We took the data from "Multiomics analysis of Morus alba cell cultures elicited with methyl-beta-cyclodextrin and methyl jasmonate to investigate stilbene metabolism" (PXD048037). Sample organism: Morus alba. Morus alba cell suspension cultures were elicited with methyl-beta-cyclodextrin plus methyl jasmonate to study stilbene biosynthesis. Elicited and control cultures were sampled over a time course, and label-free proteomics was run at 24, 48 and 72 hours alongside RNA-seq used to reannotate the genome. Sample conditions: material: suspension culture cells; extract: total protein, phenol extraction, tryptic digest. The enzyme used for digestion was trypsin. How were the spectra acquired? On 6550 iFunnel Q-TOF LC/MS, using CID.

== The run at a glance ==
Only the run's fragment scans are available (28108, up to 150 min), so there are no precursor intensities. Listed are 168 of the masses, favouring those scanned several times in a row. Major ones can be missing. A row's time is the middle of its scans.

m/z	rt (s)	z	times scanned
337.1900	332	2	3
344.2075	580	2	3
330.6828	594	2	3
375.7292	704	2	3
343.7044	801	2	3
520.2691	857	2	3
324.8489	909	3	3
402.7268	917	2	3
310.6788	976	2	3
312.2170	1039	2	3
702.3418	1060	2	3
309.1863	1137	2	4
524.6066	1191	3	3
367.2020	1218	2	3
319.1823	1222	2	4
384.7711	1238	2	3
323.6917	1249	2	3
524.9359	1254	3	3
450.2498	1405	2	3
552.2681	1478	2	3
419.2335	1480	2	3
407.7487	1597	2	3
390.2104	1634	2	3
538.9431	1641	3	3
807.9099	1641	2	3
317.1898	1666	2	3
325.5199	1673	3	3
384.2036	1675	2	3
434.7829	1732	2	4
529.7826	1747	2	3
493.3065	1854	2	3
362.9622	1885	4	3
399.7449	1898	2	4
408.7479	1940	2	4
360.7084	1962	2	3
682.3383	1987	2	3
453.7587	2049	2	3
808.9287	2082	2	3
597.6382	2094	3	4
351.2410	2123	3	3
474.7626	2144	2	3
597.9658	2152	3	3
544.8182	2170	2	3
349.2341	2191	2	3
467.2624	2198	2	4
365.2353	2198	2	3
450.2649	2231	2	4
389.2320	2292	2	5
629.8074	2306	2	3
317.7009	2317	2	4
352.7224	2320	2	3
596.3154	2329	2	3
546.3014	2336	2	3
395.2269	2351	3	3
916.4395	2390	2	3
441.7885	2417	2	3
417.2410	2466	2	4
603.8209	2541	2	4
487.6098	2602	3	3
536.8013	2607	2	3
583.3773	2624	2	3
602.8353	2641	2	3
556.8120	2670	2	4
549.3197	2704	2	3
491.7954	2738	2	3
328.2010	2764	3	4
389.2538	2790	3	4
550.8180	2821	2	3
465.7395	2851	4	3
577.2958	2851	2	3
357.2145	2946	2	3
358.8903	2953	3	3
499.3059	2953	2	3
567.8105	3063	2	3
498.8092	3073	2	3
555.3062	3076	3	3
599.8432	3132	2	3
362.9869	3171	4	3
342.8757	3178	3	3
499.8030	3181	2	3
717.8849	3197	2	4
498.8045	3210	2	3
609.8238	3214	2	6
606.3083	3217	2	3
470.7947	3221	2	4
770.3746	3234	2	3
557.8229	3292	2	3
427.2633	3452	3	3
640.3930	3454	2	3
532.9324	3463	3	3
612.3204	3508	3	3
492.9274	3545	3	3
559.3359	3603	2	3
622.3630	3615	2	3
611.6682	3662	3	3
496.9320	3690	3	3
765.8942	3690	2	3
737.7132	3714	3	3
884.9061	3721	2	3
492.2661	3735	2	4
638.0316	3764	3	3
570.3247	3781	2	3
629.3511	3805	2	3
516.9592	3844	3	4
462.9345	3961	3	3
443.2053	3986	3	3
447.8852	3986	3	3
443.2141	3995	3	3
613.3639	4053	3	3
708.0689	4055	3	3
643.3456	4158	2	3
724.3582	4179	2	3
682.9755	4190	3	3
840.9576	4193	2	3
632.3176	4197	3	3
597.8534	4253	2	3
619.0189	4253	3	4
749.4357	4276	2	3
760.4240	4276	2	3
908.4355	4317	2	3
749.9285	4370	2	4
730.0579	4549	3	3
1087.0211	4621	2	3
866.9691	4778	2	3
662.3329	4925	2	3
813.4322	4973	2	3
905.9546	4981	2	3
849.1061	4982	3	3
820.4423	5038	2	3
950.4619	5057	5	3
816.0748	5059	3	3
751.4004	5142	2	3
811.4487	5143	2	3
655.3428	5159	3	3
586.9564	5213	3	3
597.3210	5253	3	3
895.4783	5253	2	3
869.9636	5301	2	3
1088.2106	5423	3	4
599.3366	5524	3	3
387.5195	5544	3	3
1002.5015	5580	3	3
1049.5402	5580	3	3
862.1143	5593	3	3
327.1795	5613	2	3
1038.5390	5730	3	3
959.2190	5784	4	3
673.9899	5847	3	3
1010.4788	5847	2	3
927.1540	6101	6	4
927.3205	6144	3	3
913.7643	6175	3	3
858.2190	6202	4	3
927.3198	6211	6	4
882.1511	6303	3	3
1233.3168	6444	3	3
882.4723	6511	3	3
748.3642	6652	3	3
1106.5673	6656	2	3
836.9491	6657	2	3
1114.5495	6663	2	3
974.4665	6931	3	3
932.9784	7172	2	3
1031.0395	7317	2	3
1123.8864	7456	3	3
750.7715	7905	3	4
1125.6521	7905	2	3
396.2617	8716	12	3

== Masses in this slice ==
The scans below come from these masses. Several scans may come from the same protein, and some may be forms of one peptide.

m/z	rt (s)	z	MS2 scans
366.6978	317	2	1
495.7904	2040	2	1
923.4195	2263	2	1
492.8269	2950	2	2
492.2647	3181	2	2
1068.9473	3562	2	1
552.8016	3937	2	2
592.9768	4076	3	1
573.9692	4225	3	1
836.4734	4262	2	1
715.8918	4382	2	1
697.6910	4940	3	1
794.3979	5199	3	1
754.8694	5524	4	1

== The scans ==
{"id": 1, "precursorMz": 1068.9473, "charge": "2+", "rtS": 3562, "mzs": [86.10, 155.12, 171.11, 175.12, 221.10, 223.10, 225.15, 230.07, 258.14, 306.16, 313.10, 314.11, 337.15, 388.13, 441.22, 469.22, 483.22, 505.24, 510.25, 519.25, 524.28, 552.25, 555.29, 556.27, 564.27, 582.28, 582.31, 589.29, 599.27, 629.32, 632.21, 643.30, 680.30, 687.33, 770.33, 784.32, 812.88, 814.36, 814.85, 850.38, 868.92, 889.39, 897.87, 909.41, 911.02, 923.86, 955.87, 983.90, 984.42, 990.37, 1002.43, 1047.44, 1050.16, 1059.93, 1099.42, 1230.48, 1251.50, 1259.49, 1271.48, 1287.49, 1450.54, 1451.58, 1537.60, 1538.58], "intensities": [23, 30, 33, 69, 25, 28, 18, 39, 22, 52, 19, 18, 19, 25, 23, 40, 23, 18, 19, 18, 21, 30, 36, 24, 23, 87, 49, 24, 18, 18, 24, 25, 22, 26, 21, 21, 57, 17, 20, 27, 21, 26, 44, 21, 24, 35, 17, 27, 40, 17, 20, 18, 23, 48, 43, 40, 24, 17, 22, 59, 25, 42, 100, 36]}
Leading candidate: GIGDGTVSYGMDDGDDIYMR, probability 99%
Protein: Ubiquitin-conjugating enzyme E2 variant 1C (L484_018853, W9S0B5, Morus notabilis)
What each peak is: 1537.60: y13, 582.28: b7-H2O, 175.12: y1, 1287.49: y11, 306.16: y2, 582.31: y4, 1059.93: p-H2O++, 897.87: y16++, 1099.42: y9, 1230.48: y10, 984.42: y8, 469.22: y3, 983.90: y18++, 850.38: b9, 889.39: b10-H2O, 687.33: b8, 1450.54: y12, 483.22: b6-H2O, 86.10: immonium L/I, 680.30: y5-NH3, 258.14: internal GTV

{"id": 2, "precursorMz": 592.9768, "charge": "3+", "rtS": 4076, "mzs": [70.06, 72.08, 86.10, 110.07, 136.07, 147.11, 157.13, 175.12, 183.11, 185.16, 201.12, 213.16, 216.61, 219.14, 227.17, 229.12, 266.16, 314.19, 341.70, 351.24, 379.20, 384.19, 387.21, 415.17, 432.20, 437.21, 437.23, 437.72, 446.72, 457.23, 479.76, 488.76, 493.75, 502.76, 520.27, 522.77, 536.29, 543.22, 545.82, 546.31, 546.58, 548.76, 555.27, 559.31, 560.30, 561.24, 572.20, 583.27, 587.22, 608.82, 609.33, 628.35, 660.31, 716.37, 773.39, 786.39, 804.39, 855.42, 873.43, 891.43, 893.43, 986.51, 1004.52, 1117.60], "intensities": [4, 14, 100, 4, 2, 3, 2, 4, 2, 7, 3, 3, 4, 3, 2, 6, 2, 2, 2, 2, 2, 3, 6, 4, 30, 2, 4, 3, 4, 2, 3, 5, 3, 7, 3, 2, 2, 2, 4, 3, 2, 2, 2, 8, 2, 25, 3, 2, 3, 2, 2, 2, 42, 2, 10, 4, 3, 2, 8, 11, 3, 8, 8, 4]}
Leading candidate: VFHYGSISLIVEPC[+57.0215]R, probability 90%
Protein: fructokinase (L484_003616, W9RP12, Morus notabilis)
What each peak is: 86.10: immonium L/I, 660.31: y5, 432.20: y3, 561.24: y4, 72.08: immonium V, 891.43: b8, 773.39: y6, 986.51: b9-H2O, 873.43: b8-H2O, 559.31: b10++, 1004.52: b9, 502.76: b9++, 185.16: internal IV-CO, 387.21: y6++, 229.12: internal VE, 70.06: immonium P, 110.07: immonium H, 786.39: b7-H2O, 415.17: y3-NH3, 1117.60: b10, 216.61: y3++, 493.75: b9-H2O++, 201.12: internal SI, 804.39: b7, 213.16: internal IV, 543.22: y4-H2O, 437.21: b8-H2O++, 183.11: internal SI-H2O

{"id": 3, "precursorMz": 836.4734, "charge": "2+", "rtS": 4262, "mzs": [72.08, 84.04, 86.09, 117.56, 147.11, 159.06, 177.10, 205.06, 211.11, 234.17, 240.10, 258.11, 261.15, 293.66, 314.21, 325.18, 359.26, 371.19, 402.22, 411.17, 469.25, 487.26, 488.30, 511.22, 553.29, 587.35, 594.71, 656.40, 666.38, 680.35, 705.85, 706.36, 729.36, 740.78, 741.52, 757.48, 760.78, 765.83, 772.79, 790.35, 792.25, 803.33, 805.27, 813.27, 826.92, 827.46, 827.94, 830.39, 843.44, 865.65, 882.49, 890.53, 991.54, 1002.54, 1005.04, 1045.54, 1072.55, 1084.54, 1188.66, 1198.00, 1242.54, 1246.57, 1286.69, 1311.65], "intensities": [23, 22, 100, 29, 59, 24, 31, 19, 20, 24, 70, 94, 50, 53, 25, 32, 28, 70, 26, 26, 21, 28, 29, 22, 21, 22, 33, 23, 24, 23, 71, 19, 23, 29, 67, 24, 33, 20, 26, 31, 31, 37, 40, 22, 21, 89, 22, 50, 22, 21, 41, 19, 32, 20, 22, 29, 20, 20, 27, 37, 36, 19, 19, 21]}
Leading candidate: EQILSIWDKAEVIK, probability 90%
Protein: fructokinase (L484_003616, W9RP12, Morus notabilis)
What each peak is: 86.09: immonium L/I, 258.11: b2, 827.46: p-H2O++, 371.19: b3, 240.10: b2-H2O, 488.30: y4, 359.26: y3, 1188.66: y10, 666.38: b6-H2O, 72.08: immonium V, 827.94: p-NH3++, 84.04: immonium E-H2O

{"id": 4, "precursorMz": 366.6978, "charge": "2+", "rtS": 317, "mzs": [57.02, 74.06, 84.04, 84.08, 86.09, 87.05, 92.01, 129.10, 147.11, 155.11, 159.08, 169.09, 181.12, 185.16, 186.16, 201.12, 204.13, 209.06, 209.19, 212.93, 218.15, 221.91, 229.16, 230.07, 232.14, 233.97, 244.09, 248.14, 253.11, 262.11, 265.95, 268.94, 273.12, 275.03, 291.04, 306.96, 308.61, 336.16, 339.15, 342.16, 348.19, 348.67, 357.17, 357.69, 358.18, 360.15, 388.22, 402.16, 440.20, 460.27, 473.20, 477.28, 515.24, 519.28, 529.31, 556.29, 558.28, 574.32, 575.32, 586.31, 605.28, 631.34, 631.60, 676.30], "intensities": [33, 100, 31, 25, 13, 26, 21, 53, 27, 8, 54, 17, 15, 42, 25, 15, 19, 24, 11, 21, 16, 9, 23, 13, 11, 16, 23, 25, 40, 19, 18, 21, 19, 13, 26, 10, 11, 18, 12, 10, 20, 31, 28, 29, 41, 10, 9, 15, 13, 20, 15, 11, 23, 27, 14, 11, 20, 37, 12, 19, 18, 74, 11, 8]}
Leading candidate: TGNELAK, probability 99%
Protein: Chalcone-flavonone isomerase family protein (CHI3, A0A0M4KLL4, Morus alba)
What each peak is: 74.06: a1, 631.34: y6, 159.08: b2, 129.10: y1-H2O, 358.18: p-NH3++, 574.32: y5, 84.04: immonium E-H2O, 357.69: p-H2O++, 357.17: internal NEL, 147.11: y1, 87.05: immonium N, 515.24: b5, 460.27: y4, 273.12: b3, 218.15: y2, 402.16: b4, 201.12: y2-NH3, 86.09: immonium L/I

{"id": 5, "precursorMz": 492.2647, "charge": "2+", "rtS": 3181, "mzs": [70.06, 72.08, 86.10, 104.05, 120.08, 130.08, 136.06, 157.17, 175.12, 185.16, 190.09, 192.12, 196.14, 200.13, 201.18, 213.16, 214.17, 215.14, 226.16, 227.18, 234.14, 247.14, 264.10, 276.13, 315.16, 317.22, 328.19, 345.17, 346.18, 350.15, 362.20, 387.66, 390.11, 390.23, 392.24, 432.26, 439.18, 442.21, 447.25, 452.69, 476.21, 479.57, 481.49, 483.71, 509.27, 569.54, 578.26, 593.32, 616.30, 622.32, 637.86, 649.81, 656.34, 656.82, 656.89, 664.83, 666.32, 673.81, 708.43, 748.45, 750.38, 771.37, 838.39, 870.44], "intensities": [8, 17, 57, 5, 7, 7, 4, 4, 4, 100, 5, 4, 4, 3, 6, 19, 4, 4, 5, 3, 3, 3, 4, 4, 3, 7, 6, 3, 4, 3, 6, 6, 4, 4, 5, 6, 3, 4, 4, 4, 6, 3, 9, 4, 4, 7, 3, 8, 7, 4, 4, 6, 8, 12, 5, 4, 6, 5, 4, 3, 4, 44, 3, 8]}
Leading candidate: IVDFFQSK, probability 99%
Protein: Chalcone-flavonone isomerase family protein (CHI3, A0A0M4KLL4, Morus alba)
What each peak is: 185.16: a2, 86.10: immonium L/I, 771.37: y6, 213.16: b2, 72.08: immonium V, 656.34: y5, 870.44: y7, 120.08: immonium F, 328.19: b3, 362.20: y3, 750.38: b6, 622.32: b5, 509.27: y4, 234.14: y2

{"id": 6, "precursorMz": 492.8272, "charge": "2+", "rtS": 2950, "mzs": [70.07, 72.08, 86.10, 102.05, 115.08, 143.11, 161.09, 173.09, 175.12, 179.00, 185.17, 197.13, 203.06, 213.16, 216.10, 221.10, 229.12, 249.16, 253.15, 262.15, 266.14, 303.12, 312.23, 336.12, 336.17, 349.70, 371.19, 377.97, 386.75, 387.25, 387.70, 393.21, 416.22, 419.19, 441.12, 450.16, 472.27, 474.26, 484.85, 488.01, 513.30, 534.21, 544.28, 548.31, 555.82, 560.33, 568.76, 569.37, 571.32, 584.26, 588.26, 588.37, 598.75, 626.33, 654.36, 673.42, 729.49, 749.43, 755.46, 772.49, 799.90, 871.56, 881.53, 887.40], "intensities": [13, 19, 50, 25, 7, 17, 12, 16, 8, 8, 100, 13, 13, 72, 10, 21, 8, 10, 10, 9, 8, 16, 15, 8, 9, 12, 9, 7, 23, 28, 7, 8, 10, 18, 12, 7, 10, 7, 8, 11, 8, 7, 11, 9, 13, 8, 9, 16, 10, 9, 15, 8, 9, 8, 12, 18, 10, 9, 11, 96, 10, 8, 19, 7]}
Leading candidate: IVVIKEIK[+43.0058], probability 90%
Protein: Chalcone-flavonone isomerase family protein (CHI3, A0A0M4KLL4, Morus alba)
What each peak is: 185.17: a2, 772.49: y6, 213.16: b2, 86.10: immonium L/I, 386.75: y6++, 72.08: immonium V, 673.42: y5, 173.09: y1-NH3, 312.23: b3, 755.46: y6-NH3, 871.56: y7, 560.33: y4

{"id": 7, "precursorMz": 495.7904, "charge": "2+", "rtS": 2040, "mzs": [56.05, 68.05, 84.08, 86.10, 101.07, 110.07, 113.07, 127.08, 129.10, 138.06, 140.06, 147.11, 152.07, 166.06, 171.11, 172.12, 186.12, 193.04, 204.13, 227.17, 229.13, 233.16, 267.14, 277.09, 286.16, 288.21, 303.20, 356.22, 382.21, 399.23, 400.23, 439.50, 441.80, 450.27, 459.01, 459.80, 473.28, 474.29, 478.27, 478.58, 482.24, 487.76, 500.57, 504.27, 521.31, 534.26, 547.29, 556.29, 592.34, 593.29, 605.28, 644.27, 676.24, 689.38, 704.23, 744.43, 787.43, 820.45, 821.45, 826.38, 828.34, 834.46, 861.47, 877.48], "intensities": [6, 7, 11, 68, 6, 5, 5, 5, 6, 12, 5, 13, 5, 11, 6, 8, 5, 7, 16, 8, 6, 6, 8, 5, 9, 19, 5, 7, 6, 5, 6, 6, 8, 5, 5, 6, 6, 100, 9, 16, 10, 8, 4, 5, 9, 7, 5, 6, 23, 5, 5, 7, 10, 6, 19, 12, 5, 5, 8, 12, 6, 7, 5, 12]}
Leading candidate: LGGK[+43.0058]AAFVGK, probability 90%
Protein: fructokinase (L484_003616, W9RP12, Morus notabilis)
What each peak is: 86.10: immonium L/I, 592.34: y6, 204.13: y2, 147.11: y1, 877.48: y9, 84.08: immonium K-NH3, 521.31: y5, 382.21: b4-NH3, 171.11: b2, 303.20: y3, 820.45: y8, 787.43: b8, 450.27: y4, 399.23: b4

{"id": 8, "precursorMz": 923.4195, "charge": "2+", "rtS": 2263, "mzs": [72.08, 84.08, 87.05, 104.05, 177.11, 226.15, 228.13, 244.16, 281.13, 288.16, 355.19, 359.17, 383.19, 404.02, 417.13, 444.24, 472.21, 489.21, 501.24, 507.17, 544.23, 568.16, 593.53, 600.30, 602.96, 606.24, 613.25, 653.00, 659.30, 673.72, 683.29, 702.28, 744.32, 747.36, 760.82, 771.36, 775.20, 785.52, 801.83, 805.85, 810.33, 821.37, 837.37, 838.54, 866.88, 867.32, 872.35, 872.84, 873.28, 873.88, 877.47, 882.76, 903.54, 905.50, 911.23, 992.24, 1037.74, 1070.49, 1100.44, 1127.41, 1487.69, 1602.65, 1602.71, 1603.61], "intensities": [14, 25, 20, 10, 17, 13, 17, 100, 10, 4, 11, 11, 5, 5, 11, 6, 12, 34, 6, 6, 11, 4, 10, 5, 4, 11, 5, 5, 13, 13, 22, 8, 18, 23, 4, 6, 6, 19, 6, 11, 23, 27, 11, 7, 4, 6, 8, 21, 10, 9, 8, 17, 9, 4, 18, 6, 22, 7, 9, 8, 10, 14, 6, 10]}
Leading candidate: INMTC[+57.0215]VNHESGMVEPK, probability 90%
Protein: Ubiquitin-conjugating enzyme E2 variant 1C (L484_018853, W9S0B5, Morus notabilis)
What each peak is: 244.16: y2, 84.08: immonium K-NH3, 747.36: y7, 87.05: immonium N, 744.32: y13++, 228.13: b2, 72.08: immonium V, 1602.65: b14, 355.19: y3-H2O, 359.17: b3, 1487.69: y13, 104.05: immonium M, 702.28: b6-NH3, 801.83: b14++, 613.25: b11-H2O++, 866.88: y15++

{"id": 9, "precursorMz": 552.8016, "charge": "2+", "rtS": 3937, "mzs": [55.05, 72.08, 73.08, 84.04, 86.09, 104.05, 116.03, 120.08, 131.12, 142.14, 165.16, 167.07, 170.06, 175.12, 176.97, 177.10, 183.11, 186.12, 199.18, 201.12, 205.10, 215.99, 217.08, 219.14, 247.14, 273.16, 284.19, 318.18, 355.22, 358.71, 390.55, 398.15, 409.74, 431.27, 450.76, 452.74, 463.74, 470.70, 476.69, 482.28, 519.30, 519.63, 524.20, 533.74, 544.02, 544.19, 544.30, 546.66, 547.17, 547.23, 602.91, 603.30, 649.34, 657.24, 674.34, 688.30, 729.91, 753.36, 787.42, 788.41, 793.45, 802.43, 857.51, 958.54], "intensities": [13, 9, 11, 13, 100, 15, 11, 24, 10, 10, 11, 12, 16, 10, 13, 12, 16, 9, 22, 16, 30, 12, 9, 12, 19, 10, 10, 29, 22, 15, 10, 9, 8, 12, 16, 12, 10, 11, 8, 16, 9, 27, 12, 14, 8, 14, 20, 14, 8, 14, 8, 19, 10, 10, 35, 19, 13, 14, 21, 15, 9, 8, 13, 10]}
Leading candidate: FGLLANWQR, probability 99%
Protein: Ubiquitin-conjugating enzyme E2 variant 1C (L484_018853, W9S0B5, Morus notabilis)
What each peak is: 86.09: immonium L/I, 674.34: y5, 205.10: b2, 318.18: b3, 120.08: immonium F, 787.42: y6, 544.30: p-NH3++, 603.30: y4, 450.76: y7++, 84.04: immonium Q-NH3, 431.27: b4, 177.10: a2, 175.12: y1, 802.43: b7

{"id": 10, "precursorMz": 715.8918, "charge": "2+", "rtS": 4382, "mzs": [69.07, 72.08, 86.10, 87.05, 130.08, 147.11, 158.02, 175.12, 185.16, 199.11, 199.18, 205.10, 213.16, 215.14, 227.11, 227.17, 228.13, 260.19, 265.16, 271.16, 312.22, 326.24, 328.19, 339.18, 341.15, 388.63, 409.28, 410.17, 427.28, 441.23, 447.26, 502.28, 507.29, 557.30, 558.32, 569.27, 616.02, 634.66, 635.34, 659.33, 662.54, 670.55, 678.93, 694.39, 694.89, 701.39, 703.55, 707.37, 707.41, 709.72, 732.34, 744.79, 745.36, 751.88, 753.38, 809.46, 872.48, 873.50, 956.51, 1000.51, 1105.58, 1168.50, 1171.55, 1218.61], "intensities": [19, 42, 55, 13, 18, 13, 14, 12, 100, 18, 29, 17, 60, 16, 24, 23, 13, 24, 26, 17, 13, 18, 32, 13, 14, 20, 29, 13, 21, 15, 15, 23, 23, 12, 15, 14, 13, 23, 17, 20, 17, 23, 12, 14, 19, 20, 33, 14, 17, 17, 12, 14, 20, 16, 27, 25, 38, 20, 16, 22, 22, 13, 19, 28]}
Relative to scan 5, this peptide measures about 447.25 Da heavier. Shared peaks include that scan's b2 and b3. Moved by the same mass: that scan's y3 to 809.46 (y6 here), y4 to 956.51 (y7 here), y6 to 1218.61 (y9 here).
Leading candidate: IVDFFQSK[+43.0058]YLK, probability 85% / another sequence or form, probability 15%
Protein: Chalcone-flavonone isomerase family protein (CHI3, A0A0M4KLL4, Morus alba)
What each peak is: 185.16: a2, 213.16: b2, 86.10: immonium L/I, 72.08: immonium V, 328.19: b3, 1218.61: y9, 809.46: y6, 260.19: y2, 956.51: y7, 707.37: p-NH3++, 410.17: internal DFF

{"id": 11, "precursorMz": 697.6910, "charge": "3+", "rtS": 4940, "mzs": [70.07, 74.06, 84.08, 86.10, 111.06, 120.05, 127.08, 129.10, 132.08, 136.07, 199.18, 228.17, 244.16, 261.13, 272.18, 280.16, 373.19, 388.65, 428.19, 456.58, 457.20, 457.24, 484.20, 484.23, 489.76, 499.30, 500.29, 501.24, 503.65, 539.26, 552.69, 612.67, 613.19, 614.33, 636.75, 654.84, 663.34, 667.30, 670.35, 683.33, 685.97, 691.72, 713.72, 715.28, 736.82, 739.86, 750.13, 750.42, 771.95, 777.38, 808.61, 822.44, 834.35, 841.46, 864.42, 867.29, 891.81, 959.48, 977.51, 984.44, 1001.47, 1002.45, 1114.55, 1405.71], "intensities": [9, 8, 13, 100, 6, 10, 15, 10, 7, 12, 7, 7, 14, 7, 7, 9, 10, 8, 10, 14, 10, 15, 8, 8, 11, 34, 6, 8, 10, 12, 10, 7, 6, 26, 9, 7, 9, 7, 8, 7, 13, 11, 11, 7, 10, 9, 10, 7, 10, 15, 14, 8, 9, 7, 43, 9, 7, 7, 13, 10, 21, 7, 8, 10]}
Leading candidate: AMEVAK[+43.0058]EAGALLSYDPNLR, probability 35% / another sequence or form, probability 65%
Protein: fructokinase (L484_003616, W9RP12, Morus notabilis), if the peptide is right
What each peak is: 86.10: immonium L/I, 864.42: y7, 499.30: y4, 614.33: y5, 1001.47: b10, 777.38: y6, 977.51: y8, 136.07: immonium Y, 457.20: b9-NH3++, 984.44: b10-NH3, 70.07: immonium P, 1114.55: b11, 501.24: b10++, 822.44: y15-NH3++, 959.48: y8-H2O

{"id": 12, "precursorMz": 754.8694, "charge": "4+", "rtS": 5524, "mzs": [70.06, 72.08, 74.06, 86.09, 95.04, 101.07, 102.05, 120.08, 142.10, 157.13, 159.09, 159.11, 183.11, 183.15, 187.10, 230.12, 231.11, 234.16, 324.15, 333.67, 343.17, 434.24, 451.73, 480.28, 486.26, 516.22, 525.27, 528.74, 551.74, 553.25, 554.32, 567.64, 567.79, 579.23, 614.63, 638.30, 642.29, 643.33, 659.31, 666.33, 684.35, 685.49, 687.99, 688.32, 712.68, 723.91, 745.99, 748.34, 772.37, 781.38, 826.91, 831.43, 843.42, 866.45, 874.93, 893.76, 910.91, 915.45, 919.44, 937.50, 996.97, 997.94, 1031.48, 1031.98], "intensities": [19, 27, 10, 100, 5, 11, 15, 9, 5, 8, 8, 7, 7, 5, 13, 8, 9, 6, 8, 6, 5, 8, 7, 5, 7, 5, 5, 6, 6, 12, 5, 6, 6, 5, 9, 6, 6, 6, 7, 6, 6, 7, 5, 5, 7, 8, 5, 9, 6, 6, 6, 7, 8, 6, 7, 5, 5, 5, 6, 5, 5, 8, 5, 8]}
Leading candidate: VSDVELEFLTGSDKIDDESALSLWHPN, probability 90%
Protein: fructokinase (L484_003616, W9RP12, Morus notabilis)
What each peak is: 86.09: immonium L/I, 72.08: immonium V, 70.06: immonium P, 187.10: b2, 553.25: y4, 74.06: immonium T, 120.08: immonium F, 159.09: immonium W, 1031.98: b19-NH3++, 874.93: b16++, 159.11: a2, 866.45: y7, 772.37: b7, 666.33: y5, 919.44: b8, 643.33: b6, 333.67: y5++, 1031.48: b19-H2O++, 937.50: y8, 996.97: b18++

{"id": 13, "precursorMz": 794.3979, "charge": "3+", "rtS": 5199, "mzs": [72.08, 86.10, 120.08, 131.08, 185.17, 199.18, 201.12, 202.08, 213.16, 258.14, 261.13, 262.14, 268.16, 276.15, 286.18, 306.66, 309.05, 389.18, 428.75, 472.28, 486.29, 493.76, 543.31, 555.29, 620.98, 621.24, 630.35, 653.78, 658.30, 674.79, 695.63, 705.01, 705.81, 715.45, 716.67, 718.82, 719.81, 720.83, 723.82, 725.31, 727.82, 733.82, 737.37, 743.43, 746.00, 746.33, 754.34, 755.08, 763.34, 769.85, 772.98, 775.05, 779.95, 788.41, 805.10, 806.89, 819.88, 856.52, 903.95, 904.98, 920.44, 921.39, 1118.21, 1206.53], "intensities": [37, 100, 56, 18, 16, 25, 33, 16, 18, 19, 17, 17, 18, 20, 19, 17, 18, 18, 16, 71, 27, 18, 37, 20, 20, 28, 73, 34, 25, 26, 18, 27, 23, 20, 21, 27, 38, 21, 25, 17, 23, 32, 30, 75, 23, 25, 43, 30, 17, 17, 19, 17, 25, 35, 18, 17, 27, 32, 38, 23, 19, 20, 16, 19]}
Leading candidate: TGNELAKDDDFFTALISAPVEK, probability 90%
Protein: Chalcone-flavonone isomerase family protein (CHI3, A0A0M4KLL4, Morus alba)
What each peak is: 86.10: immonium L/I, 743.43: y7, 630.35: y6, 472.28: y4, 120.08: immonium F, 754.34: b14-H2O++, 72.08: immonium V, 543.31: y5, 788.41: p-H2O+++, 856.52: y8, 819.88: b15++, 718.82: b13-H2O++, 727.82: b13++, 276.15: y2, 286.18: internal TAL, 1206.53: b11, 763.34: b14++

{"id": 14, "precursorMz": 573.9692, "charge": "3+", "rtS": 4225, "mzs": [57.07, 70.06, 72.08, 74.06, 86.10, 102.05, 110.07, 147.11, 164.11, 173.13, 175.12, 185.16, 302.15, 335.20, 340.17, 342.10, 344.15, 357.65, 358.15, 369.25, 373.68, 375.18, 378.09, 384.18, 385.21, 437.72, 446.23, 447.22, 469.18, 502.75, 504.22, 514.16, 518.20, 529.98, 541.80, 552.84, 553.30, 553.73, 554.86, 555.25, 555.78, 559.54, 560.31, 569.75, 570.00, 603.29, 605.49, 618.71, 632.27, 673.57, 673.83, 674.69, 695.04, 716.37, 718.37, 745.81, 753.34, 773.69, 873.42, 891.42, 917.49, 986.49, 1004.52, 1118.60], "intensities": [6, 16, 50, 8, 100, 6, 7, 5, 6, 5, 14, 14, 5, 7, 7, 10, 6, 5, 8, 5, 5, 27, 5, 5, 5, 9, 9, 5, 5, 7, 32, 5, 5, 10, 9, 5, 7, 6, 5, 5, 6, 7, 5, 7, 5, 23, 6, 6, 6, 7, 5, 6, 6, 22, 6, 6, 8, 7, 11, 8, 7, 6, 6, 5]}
Compared with scan 2, the neutral mass is about 57.02 Da lighter. The peaks in common include that scan's b8, b9 and b9++. Shifted by that mass: scan 2's y3 to 375.18, y4 to 504.22, y5 to 603.29, y6 to 716.37.
Leading candidate: VFHYGSISLIVEPCR, probability 85% / another sequence or form, probability 15%
Protein: fructokinase (L484_003616, W9RP12, Morus notabilis)
What each peak is: 86.10: immonium L/I, 72.08: immonium V, 504.22: y4, 375.18: y3, 603.29: y5, 716.37: y6, 70.06: immonium P, 873.42: b8-H2O, 446.23: b8++, 891.42: b8, 358.15: y3-NH3, 502.75: b9++, 110.07: immonium H, 986.49: b9-H2O, 1004.52: b9, 302.15: y5++

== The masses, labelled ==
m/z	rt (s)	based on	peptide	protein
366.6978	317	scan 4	TGNELAK	CHI3
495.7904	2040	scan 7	LGGK[+43.0058]AAFVGK	fructokinase (W9RP12)
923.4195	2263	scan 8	INMTC[+57.0215]VNHESGMVEPK	Ubiquitin-conjugating enzyme E2 variant 1C (W9S0B5)
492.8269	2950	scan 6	IVVIKEIK[+43.0058]	CHI3
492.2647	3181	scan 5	IVDFFQSK	CHI3
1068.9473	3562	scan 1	GIGDGTVSYGMDDGDDIYMR	Ubiquitin-conjugating enzyme E2 variant 1C (W9S0B5)
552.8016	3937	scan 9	FGLLANWQR	Ubiquitin-conjugating enzyme E2 variant 1C (W9S0B5)
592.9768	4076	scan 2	VFHYGSISLIVEPC[+57.0215]R	fructokinase (W9RP12)
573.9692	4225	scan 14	VFHYGSISLIVEPCR	fructokinase (W9RP12)
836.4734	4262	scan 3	EQILSIWDKAEVIK	fructokinase (W9RP12)
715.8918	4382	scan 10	IVDFFQSK[+43.0058]YLK	CHI3
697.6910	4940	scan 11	AMEVAK[+43.0058]EAGALLSYDPNLR (only a guess)	fructokinase (W9RP12), if the peptide is right
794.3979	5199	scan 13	TGNELAKDDDFFTALISAPVEK	CHI3
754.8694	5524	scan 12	VSDVELEFLTGSDKIDDESALSLWHPN	fructokinase (W9RP12)

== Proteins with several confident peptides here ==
- Scans 1, 8 and 9: 3 peptides of Ubiquitin-conjugating enzyme E2 variant 1C (L484_018853, W9S0B5, Morus notabilis). These scans cover residues 55-74, 116-131 and 133-141 of its 216 residues.
- Scans 2, 3, 7, 12 and 14: 4 peptides of fructokinase (L484_003616, W9RP12, Morus notabilis). These scans cover residues 57-66, 140-154 and 190-230 of its 330 residues. Scan 11 may belong here too.
- Scans 4, 5, 6, 10 and 13: 5 peptides of Chalcone-flavonone isomerase family protein (CHI3, A0A0M4KLL4, Morus alba). These scans cover residues 64-85, 89-96 and 129-139 of its 208 residues.